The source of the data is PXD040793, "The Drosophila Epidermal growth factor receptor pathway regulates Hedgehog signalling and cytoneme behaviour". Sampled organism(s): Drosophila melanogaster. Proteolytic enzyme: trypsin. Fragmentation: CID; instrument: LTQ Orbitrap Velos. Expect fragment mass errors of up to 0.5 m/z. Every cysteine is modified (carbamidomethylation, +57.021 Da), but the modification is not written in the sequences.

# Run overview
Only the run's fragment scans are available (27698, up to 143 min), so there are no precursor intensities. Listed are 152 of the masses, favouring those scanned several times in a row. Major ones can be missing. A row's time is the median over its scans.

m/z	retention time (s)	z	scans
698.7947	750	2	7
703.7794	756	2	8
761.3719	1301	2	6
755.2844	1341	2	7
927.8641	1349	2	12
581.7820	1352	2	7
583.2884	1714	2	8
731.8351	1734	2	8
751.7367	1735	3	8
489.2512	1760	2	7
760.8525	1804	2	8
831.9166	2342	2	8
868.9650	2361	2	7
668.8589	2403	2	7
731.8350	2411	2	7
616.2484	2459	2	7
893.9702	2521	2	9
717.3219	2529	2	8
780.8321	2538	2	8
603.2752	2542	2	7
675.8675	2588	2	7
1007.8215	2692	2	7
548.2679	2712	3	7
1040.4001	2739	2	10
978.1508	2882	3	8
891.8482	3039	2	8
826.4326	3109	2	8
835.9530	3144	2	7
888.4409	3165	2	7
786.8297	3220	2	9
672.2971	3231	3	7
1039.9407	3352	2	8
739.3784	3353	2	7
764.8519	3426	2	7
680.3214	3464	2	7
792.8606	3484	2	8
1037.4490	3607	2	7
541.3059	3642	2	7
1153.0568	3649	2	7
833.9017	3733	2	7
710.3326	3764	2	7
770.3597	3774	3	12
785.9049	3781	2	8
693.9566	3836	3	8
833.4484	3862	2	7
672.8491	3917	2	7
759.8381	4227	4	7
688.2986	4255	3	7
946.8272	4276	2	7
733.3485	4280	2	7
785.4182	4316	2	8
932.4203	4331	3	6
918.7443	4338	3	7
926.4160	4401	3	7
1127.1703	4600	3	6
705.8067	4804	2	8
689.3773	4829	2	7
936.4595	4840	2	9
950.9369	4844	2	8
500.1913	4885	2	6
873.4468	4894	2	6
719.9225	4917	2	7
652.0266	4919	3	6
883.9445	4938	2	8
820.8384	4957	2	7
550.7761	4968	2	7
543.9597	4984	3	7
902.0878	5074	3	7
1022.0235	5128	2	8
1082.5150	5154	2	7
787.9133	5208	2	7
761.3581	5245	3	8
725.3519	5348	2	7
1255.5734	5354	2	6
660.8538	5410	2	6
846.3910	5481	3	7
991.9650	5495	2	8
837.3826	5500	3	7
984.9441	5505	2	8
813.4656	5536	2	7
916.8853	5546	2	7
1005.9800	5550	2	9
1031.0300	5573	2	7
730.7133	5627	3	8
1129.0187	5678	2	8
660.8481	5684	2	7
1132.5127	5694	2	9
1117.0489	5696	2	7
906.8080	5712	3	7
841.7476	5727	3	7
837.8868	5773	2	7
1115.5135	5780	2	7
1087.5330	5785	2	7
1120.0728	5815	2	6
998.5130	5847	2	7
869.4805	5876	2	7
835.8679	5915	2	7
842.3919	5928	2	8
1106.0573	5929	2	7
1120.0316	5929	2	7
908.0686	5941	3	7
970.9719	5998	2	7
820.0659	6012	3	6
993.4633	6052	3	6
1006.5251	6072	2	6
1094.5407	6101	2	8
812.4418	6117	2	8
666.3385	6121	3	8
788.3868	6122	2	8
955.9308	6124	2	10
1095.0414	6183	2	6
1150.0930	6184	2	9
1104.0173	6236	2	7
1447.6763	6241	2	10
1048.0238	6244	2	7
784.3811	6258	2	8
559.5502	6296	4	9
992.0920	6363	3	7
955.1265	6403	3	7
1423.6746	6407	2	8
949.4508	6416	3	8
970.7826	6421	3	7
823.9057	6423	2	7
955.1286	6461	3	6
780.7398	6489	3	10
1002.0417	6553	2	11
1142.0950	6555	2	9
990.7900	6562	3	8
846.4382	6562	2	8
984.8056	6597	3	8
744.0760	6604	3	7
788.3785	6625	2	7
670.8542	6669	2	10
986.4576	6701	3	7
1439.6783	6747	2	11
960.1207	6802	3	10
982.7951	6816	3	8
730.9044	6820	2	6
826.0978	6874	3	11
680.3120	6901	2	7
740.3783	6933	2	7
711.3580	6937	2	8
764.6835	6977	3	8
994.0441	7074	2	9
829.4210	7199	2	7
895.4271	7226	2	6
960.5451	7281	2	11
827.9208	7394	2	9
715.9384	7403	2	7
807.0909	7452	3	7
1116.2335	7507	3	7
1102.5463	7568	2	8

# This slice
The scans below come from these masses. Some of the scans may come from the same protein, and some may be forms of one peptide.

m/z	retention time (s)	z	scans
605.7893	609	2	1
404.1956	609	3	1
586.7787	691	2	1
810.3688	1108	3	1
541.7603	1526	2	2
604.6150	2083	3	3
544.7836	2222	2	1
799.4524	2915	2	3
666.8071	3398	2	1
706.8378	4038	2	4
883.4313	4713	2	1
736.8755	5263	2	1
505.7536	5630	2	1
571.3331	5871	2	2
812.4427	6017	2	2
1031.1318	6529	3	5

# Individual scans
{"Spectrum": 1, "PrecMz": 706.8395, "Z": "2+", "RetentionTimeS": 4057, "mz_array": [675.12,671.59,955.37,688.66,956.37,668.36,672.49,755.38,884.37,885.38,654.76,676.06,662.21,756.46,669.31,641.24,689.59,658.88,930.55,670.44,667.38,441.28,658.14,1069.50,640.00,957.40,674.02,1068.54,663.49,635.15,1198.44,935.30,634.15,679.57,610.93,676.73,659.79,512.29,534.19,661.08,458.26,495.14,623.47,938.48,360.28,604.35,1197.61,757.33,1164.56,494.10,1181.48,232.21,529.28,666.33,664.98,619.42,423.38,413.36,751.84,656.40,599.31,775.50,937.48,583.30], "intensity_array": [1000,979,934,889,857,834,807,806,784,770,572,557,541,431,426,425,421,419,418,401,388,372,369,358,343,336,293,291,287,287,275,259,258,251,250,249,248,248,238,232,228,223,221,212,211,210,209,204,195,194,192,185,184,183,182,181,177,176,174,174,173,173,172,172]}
What it could be:
* TNELAESPYFNK: very strong, 99%
Source protein: Apolipoprotein lipid transfer particle (Apoltp, Q7KTG2)
Peak annotations:
ion	m/z
y5	668.36
y6 +S	755.38
y7 +E	884.37
y8 +A	955.37
y9 +L	1068.54
y10 +E	1197.61
y10^2	599.31
y11^2 +N	656.40
b4	458.26
b5 +A	529.28
b6 +E	658.14
b5-NH3	512.29
y5 M+1	669.31
y6 M+1	756.46

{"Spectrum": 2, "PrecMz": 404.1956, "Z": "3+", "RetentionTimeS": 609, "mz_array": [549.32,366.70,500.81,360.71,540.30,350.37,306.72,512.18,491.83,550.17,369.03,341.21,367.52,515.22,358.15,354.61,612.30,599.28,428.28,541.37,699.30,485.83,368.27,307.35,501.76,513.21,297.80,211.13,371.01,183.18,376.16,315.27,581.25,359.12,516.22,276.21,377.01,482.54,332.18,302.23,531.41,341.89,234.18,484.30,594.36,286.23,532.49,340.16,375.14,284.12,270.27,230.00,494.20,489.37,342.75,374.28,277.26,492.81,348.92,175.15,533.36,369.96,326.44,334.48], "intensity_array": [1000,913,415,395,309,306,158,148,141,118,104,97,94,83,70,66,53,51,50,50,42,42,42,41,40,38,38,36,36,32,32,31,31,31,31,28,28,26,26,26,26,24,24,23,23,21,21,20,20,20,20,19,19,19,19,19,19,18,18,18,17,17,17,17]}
What it could be:
* LPGEDSPSGHSK: very strong, 99%
Source protein: AP-3 complex subunit beta (rb-RA, A0A0C5K8A6)
Peak annotations:
ion	m/z
y2 +SK	234.18
y4 +GH	428.28
y5 +S	515.22
y6 +P	612.30
y6^2	306.72
y7 +S	699.30
y7^2	350.37
y10^2 +GED	500.81
y11^2 +P	549.32
y11^3	366.70
b2 +LP	211.13
b5 +GED	512.18
b6 +S	599.28
y7-H2O^2	341.21
y10-H2O^2	491.83
y11-H2O^2	540.30
b6-H2O	581.25
a2	183.18
b5 M+1	513.21
y5 M+1	516.22

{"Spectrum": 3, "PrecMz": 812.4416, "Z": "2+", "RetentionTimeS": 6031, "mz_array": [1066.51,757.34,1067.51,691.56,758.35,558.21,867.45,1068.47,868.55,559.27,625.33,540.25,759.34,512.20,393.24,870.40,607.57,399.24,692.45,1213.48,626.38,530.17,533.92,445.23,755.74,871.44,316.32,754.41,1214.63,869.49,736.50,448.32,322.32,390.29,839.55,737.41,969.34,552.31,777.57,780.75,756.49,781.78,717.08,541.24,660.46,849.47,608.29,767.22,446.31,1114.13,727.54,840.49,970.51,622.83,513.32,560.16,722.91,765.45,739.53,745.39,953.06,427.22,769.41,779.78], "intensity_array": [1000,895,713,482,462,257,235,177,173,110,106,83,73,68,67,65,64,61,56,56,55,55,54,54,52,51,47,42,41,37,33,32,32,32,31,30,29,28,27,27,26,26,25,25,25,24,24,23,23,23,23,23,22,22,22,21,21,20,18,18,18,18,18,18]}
What it could be:
* ELPAFPVIPPDSSVR: very strong, 99%
Source protein: AP-3 complex subunit beta (rb-RA, A0A0C5K8A6)
Peak annotations:
ion	m/z
y4	448.32
y7 +PPD	757.34
y8 +I	870.40
y10 +PV	1066.51
y13^2 +PAF	691.56
b5	558.21
b7 +PV	754.41
b8 +I	867.45
b4-H2O	393.24
b5-H2O	540.25
b8-H2O	849.47
a5	530.17
b5 M+1	559.27
y7 M+1	758.35
y10 M+1	1067.51

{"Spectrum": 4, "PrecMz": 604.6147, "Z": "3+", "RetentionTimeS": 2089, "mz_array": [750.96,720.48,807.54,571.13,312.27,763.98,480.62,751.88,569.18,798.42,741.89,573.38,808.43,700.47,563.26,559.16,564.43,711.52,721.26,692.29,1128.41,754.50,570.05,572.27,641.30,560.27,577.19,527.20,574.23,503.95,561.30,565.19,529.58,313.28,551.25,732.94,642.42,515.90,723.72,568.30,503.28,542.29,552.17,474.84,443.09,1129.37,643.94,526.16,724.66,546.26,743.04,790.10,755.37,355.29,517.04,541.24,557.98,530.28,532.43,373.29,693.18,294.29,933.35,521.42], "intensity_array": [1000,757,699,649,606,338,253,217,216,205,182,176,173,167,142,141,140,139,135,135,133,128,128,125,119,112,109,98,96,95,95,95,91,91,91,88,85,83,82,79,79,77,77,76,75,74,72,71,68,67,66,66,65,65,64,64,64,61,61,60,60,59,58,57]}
What it could be:
* TPSSPSNSYHIDVDHR: very strong, 99%
Source protein: AP-3 complex subunit beta (rb-RA, A0A0C5K8A6)
Peak annotations:
ion	m/z
y2 +HR	312.27
y4 +VD	526.16
y5 +D	641.30
y6 +I	754.50
y12^2	720.48
y13^2 +S	763.98
y14^2 +S	807.54
b4	373.29
b12^2	643.94
b14^2 +VD	750.96
y2-H2O	294.29
y12-H2O^2	711.52
b4-H2O	355.29
b14-H2O^2	741.89
y15^3 or y9^2	571.13
y6 M+1	755.37

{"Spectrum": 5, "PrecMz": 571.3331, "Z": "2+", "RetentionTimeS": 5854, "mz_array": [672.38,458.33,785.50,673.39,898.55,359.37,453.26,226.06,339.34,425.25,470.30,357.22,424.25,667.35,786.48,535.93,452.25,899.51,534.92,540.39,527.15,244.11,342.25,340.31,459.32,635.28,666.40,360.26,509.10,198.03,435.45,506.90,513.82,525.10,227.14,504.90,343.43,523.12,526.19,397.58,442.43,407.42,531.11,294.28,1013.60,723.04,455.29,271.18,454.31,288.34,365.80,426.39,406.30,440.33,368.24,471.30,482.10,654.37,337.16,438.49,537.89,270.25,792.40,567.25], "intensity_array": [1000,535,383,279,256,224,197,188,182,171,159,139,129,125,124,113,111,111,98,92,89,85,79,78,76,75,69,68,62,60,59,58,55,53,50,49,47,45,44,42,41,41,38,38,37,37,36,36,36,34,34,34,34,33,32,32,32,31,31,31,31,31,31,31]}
What it could be:
* QDLIDVVALR: very strong, 99%
Source protein: AP-3 complex subunit beta (rb-RA, A0A0C5K8A6)
Peak annotations:
ion	m/z
y2 +LR	288.34
y3 +A	359.37
y4 +V	458.33
y6 +DV	672.38
y7 +I	785.50
y8 +L	898.55
y9 +D	1013.60
b2 +QD	244.11
b3 +L	357.22
b4 +I	470.30
y2-H2O	270.25
y2-NH3	271.18
y3-NH3	342.25
y4-H2O	440.33
y5-NH3	540.39
y6-H2O	654.37
b2-H2O	226.06
b4-H2O	452.25
b4-NH3	453.26
b5-H2O	567.25
b6-H2O	666.40
b6-NH3	667.35
y3 M+1	360.26
b4-NH3 M+1	454.31
y4 M+1	459.32
b4 M+1	471.30
y6 M+1	673.39
y7 M+1	786.48
y8 M+1	899.51

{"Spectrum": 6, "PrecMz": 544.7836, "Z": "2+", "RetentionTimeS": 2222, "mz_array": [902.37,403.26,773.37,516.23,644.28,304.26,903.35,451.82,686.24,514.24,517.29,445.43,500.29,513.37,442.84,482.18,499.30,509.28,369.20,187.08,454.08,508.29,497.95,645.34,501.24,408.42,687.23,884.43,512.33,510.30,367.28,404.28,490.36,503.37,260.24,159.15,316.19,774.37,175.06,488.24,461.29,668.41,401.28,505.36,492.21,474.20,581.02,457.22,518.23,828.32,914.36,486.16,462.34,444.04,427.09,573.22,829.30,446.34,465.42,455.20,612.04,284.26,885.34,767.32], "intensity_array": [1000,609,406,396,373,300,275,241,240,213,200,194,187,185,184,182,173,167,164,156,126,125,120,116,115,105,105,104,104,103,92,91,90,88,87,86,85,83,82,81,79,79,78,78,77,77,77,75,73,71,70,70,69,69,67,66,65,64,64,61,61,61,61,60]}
What it could be:
* SVEEQIVER: very strong, 99%
Source protein: Chromodomain-helicase-DNA-binding protein 1 (Chd1, Q7KU24)
Peak annotations:
ion	m/z
y1 +R	175.06
y2 +E	304.26
y3 +V	403.26
y4 +I	516.23
y5 +Q	644.28
y6 +E	773.37
y7 +E	902.37
y7^2	451.82
b2 +SV	187.08
b3 +E	316.19
b5 +EQ	573.22
b6 +I	686.24
b8 +VE	914.36
y4-NH3	499.30
y7-H2O	884.43
b4-H2O	427.09
b6-H2O	668.41
b7-H2O	767.32
a2	159.15
y3 M+1	404.28
y5 M+1	645.34
b6 M+1	687.23
y6 M+1	774.37
y7 M+1	903.35

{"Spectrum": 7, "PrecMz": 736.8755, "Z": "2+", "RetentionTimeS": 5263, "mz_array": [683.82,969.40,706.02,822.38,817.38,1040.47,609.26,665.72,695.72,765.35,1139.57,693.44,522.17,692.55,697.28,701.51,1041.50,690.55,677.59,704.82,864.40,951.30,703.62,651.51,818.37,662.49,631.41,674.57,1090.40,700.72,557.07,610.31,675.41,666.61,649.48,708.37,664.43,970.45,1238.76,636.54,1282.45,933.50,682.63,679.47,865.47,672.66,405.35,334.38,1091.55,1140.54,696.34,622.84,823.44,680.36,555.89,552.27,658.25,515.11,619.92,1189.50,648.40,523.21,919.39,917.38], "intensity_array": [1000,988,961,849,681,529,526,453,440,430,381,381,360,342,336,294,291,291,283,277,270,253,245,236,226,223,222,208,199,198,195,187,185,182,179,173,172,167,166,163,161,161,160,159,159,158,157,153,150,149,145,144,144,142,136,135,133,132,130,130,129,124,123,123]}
What it could be:
* YAVVAFGGVSPYDK: very strong, 99%
Source protein: Apolipoprotein lipid transfer particle (Apoltp, Q7KTG2)
Peak annotations:
ion	m/z
y4	522.17
y5 +S	609.26
y7 +GV	765.35
y8 +G	822.38
y9 +F	969.40
y10 +A	1040.47
y11 +V	1139.57
y12 +V	1238.76
y12^2	619.92
b9	864.40
b10-H2O	933.50
b7 or y6	708.37
y4 M+1	523.21
y5 M+1	610.31
y8 M+1	823.44
b9 M+1	865.47
y9 M+1	970.45
y10 M+1	1041.50
y11 M+1	1140.54

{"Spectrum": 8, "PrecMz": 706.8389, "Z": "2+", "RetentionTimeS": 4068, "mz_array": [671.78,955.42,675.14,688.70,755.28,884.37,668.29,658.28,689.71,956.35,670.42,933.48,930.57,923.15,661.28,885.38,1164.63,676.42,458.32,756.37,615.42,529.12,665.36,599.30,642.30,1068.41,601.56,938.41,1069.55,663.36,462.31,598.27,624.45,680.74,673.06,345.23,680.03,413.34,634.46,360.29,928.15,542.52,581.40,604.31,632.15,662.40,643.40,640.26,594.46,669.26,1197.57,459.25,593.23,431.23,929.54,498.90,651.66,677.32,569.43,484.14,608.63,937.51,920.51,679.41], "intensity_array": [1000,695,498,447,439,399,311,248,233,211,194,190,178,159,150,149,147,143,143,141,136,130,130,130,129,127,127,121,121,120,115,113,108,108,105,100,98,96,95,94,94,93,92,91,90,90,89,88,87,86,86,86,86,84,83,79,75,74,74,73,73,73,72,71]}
The same precursor as scan 1 and at about the same time. Recurring here: scan 1's b6, y5, y6, y7, y8, y9, y10 and y10^2.
What it could be:
* TNELAESPYFNK: very strong, 99%
Source protein: Apolipoprotein lipid transfer particle (Apoltp, Q7KTG2)
Peak annotations:
ion	m/z
y5	668.29
y6 +S	755.28
y7 +E	884.37
y8 +A	955.42
y9 +L	1068.41
y10 +E	1197.57
y10^2	599.30
b3 +TNE	345.23
b4 +L	458.32
b5 +A	529.12
b6 +E	658.28
y8-H2O	937.51
y8-NH3	938.41
b6-H2O	640.26
y5 M+1	669.26
y6 M+1	756.37
y7 M+1	885.38
y8 M+1	956.35

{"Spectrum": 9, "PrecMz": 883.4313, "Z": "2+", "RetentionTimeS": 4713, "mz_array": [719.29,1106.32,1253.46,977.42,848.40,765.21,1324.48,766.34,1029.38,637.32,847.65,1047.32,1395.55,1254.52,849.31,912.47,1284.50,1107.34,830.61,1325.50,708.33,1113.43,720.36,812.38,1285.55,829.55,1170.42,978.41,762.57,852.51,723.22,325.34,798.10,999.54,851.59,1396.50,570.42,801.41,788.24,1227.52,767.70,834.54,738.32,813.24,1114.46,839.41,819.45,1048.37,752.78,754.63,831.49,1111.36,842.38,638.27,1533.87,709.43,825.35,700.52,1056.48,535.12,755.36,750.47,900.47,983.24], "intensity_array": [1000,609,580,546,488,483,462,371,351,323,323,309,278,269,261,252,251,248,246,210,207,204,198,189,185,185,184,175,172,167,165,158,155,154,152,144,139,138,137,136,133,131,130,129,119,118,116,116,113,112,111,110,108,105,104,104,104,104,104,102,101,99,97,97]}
What it could be:
* VASIAAFEEEPSDSVSK: very strong, 99%
Source protein: Chromodomain-helicase-DNA-binding protein 1 (Chd1, Q7KU24)
Peak annotations:
ion	m/z
y5	535.12
y7 +PS	719.29
y8 +E	848.40
y9 +E	977.42
y10 +E	1106.32
y11 +F	1253.46
y12 +A	1324.48
y13 +A	1395.55
b10	1047.32
b10-H2O	1029.38
y7 M+1	720.36
y8 M+1	849.31
y9 M+1	978.41
b10 M+1	1048.37
y10 M+1	1107.34
y11 M+1	1254.52
y12 M+1	1325.50
y13 M+1	1396.50

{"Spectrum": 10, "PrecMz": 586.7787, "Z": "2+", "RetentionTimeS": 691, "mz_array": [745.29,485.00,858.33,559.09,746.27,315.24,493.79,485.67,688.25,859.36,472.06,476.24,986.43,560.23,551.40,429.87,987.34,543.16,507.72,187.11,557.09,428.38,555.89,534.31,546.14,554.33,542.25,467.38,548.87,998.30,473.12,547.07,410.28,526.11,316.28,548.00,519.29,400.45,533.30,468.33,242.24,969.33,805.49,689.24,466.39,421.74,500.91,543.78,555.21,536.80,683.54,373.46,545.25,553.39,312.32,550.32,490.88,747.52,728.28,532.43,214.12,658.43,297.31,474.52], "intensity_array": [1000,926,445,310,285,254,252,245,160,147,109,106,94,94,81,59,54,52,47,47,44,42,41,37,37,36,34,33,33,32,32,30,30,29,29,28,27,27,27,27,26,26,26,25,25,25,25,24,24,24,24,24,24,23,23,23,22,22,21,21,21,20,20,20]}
What it could be:
* SVQIGESCHR: very strong, 99%
Source protein: AP-3 complex subunit beta (rb-RA, A0A0C5K8A6)
Peak annotations:
ion	m/z
y2 +HR	312.32
y3 +C	472.06
y4 +S	559.09
y5 +E	688.25
y6 +G	745.29
y7 +I	858.33
y8 +Q	986.43
y8^2	493.79
b2 +SV	187.11
b3 +Q	315.24
b4 +I	428.38
b9	998.30
y4-NH3	542.25
y6-NH3	728.28
y8-NH3	969.33
b3-H2O	297.31
b4-H2O	410.28
b5-H2O	467.38
b5 or y8-H2O^2	485.00
y3 M+1	473.12
y4 M+1	560.23
y5 M+1	689.24
y6 M+1	746.27
y7 M+1	859.36
y8 M+1	987.34

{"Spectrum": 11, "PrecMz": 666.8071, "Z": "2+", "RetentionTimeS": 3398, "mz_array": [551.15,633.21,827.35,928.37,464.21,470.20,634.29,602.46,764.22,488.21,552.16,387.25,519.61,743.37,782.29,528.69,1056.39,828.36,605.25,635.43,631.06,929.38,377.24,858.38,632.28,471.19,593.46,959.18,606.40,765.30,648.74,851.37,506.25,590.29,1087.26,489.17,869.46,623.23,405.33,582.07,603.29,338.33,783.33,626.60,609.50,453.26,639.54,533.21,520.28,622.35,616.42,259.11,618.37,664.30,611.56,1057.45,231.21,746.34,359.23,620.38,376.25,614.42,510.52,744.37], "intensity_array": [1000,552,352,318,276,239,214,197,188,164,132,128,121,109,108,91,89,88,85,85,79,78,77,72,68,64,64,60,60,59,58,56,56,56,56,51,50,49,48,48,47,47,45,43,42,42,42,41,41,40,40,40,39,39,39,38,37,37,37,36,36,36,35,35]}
What it could be:
* EFQTYISSSDR: very strong, 99%
Source protein: AP-3 complex subunit beta (rb-RA, A0A0C5K8A6)
Peak annotations:
ion	m/z
y4	464.21
y5 +S	551.15
y6 +I	664.30
y7 +Y	827.35
y8 +T	928.37
y9 +Q	1056.39
y9^2	528.69
y10^2 +F	602.46
b4	506.25
b6 +YI	782.29
b7 +S	869.46
y5-H2O	533.21
b2-H2O	259.11
b3-H2O	387.25
b4-H2O	488.21
b6-H2O	764.22
b7-H2O	851.37
y5 M+1	552.16
b6 M+1	783.33
y7 M+1	828.36
y8 M+1	929.38
y9 M+1	1057.45

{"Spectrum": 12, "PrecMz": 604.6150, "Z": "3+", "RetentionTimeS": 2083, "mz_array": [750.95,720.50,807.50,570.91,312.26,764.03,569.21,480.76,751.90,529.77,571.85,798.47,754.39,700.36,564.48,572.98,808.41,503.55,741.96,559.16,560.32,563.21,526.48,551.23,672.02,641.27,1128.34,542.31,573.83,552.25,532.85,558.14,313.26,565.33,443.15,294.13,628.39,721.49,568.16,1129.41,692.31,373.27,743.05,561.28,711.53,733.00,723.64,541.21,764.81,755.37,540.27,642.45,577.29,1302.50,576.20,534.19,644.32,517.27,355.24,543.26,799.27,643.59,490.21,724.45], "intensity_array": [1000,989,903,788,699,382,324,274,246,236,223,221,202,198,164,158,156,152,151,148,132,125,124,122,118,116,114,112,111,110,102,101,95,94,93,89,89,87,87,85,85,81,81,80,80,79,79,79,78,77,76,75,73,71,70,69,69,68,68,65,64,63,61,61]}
The same precursor as scan 4 and at about the same time. Shared peaks include that scan's b14^2, y2, y4, y5, y6, y12^2, y13^2 and y14^2.
What it could be:
* TPSSPSNSYHIDVDHR: very strong, 99%
Source protein: AP-3 complex subunit beta (rb-RA, A0A0C5K8A6)
Peak annotations:
ion	m/z
y2 +HR	312.26
y4 +VD	526.48
y5 +D	641.27
y6 +I	754.39
y10^2	628.39
y11^2 +S	672.02
y12^2 +P	720.50
y12^3	480.76
y13^2 +S	764.03
y14^2 +S	807.50
b4	373.27
b10^2	529.77
b14^2	750.95
y12-H2O^2	711.53
y14-H2O^2	798.47
b4-H2O	355.24
b11-H2O^2	577.29
b14-H2O^2	741.96
y15^3 or y9^2	570.91
y6 M+1	755.37

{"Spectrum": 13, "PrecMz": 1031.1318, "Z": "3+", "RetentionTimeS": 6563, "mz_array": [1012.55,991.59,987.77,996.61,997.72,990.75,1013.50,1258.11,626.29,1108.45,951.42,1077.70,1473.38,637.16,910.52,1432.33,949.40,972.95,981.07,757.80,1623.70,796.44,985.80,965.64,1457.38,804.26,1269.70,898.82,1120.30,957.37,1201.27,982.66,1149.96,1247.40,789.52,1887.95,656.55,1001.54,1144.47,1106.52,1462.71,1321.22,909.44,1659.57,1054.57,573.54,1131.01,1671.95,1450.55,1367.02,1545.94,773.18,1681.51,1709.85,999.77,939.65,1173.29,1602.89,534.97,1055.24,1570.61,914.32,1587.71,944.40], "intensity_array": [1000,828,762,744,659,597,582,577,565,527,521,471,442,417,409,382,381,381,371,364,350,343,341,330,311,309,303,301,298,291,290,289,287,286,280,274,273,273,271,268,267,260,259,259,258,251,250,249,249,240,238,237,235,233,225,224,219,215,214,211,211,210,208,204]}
What it could be: unidentified

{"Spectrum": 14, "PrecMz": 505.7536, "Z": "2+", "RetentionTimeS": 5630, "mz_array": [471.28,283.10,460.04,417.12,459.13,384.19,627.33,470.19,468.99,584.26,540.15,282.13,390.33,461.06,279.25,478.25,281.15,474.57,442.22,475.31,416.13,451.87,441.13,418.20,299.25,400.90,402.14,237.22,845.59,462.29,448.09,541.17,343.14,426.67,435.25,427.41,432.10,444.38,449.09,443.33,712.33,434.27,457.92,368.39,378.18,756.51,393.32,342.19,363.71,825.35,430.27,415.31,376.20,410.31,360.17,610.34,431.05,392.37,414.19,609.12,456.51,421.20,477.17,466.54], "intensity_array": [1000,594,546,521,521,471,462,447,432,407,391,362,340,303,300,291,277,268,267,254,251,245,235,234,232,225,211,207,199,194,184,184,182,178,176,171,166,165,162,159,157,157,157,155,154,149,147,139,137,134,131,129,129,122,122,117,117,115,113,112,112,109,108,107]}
What it could be:
* NALQLSFAM(+15.99): very strong, 99%
Source protein: AP-3 complex subunit beta (rb-RA, A0A0C5K8A6)
Peak annotations:
ion	m/z
y2 +AM(+15.99)	237.22
y3 +F	384.19
y4 +S	471.28
y5 +L	584.26
y6 +Q	712.33
y7 +L	825.35
b3 +NAL	299.25
b6 +QLS	627.33
b3-H2O	281.15
b3-NH3	282.13
b6-NH3	610.34

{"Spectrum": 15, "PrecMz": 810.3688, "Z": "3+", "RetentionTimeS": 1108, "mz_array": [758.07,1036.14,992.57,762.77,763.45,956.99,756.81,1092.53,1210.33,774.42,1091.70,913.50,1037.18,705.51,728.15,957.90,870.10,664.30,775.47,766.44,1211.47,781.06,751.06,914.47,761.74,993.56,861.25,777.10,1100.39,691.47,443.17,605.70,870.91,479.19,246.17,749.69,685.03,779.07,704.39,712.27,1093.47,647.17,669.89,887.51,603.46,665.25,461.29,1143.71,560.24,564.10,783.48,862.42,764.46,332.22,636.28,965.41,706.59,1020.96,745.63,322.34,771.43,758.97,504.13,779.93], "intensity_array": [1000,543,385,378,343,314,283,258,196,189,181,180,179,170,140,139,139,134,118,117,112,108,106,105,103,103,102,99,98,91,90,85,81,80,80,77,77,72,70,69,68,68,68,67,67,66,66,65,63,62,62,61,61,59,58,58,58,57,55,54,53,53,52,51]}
What it could be:
* AASQ(+0.98)SASSTIDAKPHDGEDAAGDAR: moderate, 80%
* AASQSASSTIDAKPHDGEDAAGDAR isolated at M+1: very weak, 10%
Source protein: Chromodomain-helicase-DNA-binding protein 1 (Chd1, Q7KU24)
Peak annotations (top candidate):
ion	m/z
y2 +AR	246.17
y6	560.24
y9 +GED	861.25
y12 +PHD	1210.33
y12^2	605.70
y13^2 +K	669.89
y14^2 +A	705.51
y15^2 +D	762.77
y17^2 +TI	870.10
y18^2 +S	913.50
y19^2 +S	956.99
y20^2 +A	992.57
y21^2 +S	1036.14
y22^2 +Q(+0.98)	1100.39
b23^2	1092.53
b9-H2O	774.42
b10-H2O	887.51
b8 or y21^3	691.47
y22-H2O^2 or b12	1091.70
b9-H2O M+1	775.47
y9 M+1	862.42
y12 M+1	1211.47

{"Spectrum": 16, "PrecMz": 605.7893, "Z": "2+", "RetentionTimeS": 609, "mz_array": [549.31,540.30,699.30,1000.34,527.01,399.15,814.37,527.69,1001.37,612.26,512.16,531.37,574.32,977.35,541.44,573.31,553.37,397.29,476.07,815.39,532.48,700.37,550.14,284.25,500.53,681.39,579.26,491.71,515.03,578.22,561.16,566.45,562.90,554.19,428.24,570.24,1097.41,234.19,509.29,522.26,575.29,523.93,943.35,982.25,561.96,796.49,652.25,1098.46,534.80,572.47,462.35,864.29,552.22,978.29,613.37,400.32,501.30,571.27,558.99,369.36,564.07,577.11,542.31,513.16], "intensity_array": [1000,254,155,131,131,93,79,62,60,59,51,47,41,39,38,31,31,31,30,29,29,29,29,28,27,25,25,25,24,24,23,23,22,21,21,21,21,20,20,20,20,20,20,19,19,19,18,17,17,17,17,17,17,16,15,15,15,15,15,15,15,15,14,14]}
The same neutral mass as scan 2, in a different charge state and at about the same time. Recurring here: that scan's b5, y2, y4, y6, y7 and y11^2.
What it could be:
* LPGEDSPSGHSK: very strong, 99%
Source protein: AP-3 complex subunit beta (rb-RA, A0A0C5K8A6)
Peak annotations:
ion	m/z
y2 +SK	234.19
y4 +GH	428.24
y6 +PS	612.26
y7 +S	699.30
y8 +D	814.37
y10 +GE	1000.34
y11 +P	1097.41
y11^2	549.31
b4	397.29
b5 +D	512.16
b10	977.35
y11-H2O^2	540.30
y8-H2O^2 or y8-NH3^2	399.15
b5 M+1	513.16
y6 M+1	613.37
y7 M+1	700.37
y8 M+1	815.39
b10 M+1	978.29
y10 M+1	1001.37
y11 M+1	1098.46

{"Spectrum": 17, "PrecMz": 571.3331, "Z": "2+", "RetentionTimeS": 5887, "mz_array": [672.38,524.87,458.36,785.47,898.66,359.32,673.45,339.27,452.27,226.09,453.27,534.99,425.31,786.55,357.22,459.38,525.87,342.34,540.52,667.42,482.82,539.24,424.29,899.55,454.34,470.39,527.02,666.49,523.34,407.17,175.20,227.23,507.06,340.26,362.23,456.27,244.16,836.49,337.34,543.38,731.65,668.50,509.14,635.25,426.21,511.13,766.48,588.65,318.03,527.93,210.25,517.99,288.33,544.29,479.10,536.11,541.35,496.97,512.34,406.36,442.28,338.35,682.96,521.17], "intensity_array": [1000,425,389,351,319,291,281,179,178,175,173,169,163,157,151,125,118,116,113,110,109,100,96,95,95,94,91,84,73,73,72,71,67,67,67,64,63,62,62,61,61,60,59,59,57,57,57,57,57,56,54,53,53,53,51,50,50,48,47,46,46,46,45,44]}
Same precursor as scan 5. The peaks in common include scan 5's b3, b4, y2, y3, y4, y6, y7 and y8.
What it could be:
* QDLIDVVALR: very strong, 99%
Source protein: AP-3 complex subunit beta (rb-RA, A0A0C5K8A6)
Peak annotations:
ion	m/z
y1 +R	175.20
y2 +L	288.33
y3 +A	359.32
y4 +V	458.36
y6 +DV	672.38
y7 +I	785.47
y8 +L	898.66
b2 +QD	244.16
b3 +L	357.22
b4 +I	470.39
y3-NH3	342.34
b2-H2O	226.09
b3-H2O	339.27
b4-H2O	452.27
b6-NH3	667.42
b7-NH3	766.48
b8-H2O	836.49
a4	442.28
y4 M+1	459.38
b6-NH3 M+1	668.50
y6 M+1	673.45
y7 M+1	786.55
y8 M+1	899.55

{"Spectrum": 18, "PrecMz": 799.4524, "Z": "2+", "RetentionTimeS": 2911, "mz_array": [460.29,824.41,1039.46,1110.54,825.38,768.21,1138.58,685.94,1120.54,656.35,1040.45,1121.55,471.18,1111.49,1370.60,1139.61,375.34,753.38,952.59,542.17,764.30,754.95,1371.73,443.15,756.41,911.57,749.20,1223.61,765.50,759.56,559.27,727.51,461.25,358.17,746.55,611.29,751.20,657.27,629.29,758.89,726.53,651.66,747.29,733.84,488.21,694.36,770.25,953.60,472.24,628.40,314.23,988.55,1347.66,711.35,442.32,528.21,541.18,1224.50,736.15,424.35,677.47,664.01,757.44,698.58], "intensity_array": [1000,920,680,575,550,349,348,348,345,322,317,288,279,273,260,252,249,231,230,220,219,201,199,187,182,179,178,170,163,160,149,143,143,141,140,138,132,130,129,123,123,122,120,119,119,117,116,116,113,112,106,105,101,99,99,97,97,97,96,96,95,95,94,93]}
What it could be:
* QVFLASKPAPVPESK: very strong, 99%
Source protein: AP-3 complex subunit beta (rb-RA, A0A0C5K8A6)
Peak annotations:
ion	m/z
y4	460.29
y6 +PV	656.35
y7 +A	727.51
y8 +P	824.41
y9 +K	952.59
y10 +S	1039.46
y11 +A	1110.54
y12 +L	1223.61
y13 +F	1370.60
y13^2	685.94
b3 +QVF	375.34
b4 +L	488.21
b11	1138.58
y4-NH3	443.15
b3-NH3	358.17
b4-NH3	471.18
b6-H2O	628.40
b6-NH3	629.29
b7-H2O	756.41
b11-H2O	1120.54
b13-NH3	1347.66
b5-H2O or y5-H2O	541.18
b5-NH3 or y5-NH3	542.17
y5 or b5	559.27
b14^2 or y14-H2O^2	726.53
y4 M+1	461.25
b4-NH3 M+1	472.24
y6 M+1	657.27
b7-H2O M+1	757.44
y8 M+1	825.38
y9 M+1	953.60
y10 M+1	1040.45
y11 M+1	1111.49
b11 M+1	1139.61
y12 M+1	1224.50
y13 M+1	1371.73

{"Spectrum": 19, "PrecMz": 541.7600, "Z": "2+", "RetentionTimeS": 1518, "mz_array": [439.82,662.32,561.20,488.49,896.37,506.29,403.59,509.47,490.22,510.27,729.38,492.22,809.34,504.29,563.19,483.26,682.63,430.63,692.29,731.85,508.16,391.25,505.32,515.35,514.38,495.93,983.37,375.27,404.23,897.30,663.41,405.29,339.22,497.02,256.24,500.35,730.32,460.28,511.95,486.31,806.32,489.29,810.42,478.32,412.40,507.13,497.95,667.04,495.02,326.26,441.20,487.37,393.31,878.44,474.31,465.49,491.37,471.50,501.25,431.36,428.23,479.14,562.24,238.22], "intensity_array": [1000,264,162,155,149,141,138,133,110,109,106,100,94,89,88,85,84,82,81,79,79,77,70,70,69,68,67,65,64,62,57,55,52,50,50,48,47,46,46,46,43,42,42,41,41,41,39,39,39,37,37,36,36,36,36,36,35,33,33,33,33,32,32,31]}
What it could be:
* VSSFTADAER: very strong, 99%
Source protein: Apolipoprotein lipid transfer particle (Apoltp, Q7KTG2)
Peak annotations:
ion	m/z
y3 +AER	375.27
y4 +D	490.22
y5 +A	561.20
y6 +T	662.32
y7 +F	809.34
y8 +S	896.37
y9 +S	983.37
y9^2	492.22
y8-H2O	878.44
y8-H2O^2	439.82
y9-H2O^2	483.26
b5-H2O	504.29
y4 M+1	491.37
y5 M+1	562.24
y6 M+1	663.41
y7 M+1	810.42
y8 M+1	897.30

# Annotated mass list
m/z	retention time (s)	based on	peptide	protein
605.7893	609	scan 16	LPGEDSPSGHSK	rb-RA
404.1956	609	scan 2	LPGEDSPSGHSK	rb-RA
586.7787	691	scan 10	SVQIGESCHR	rb-RA
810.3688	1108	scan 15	AASQ(+0.98)SASSTIDAKPHDGEDAAGDAR (uncertain)	Chd1
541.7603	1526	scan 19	VSSFTADAER	Apoltp
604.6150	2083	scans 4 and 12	TPSSPSNSYHIDVDHR	rb-RA
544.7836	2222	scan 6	SVEEQIVER	Chd1
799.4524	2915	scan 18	QVFLASKPAPVPESK	rb-RA
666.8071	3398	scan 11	EFQTYISSSDR	rb-RA
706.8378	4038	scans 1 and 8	TNELAESPYFNK	Apoltp
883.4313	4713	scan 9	VASIAAFEEEPSDSVSK	Chd1
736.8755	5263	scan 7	YAVVAFGGVSPYDK	Apoltp
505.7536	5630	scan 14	NALQLSFAM(+15.99)	rb-RA
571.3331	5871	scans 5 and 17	QDLIDVVALR	rb-RA
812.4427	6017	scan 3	ELPAFPVIPPDSSVR	rb-RA
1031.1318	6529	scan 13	unlabelled	-

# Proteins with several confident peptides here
- Scans 1, 7, 8 and 19: 3 peptides of Apolipoprotein lipid transfer particle (Apoltp, Q7KTG2). These scans cover residues 3532-3553 and 4084-4097 of its 4333 residues.
- Scans 2, 3, 4, 5, 10, 11, 12, 14, 16, 17 and 18: 8 peptides of AP-3 complex subunit beta (rb-RA, A0A0C5K8A6). These scans cover residues 319-334, 444-454, 633-647, 672-686, 696-707, 1064-1073, 1094-1103 and 1170-1178 of its 1178 residues.
- Scans 6, 9 and 15: 3 peptides of Chromodomain-helicase-DNA-binding protein 1 (Chd1, Q7KU24). These scans cover residues 965-973, 1068-1084 and 1410-1434 of its 1883 residues.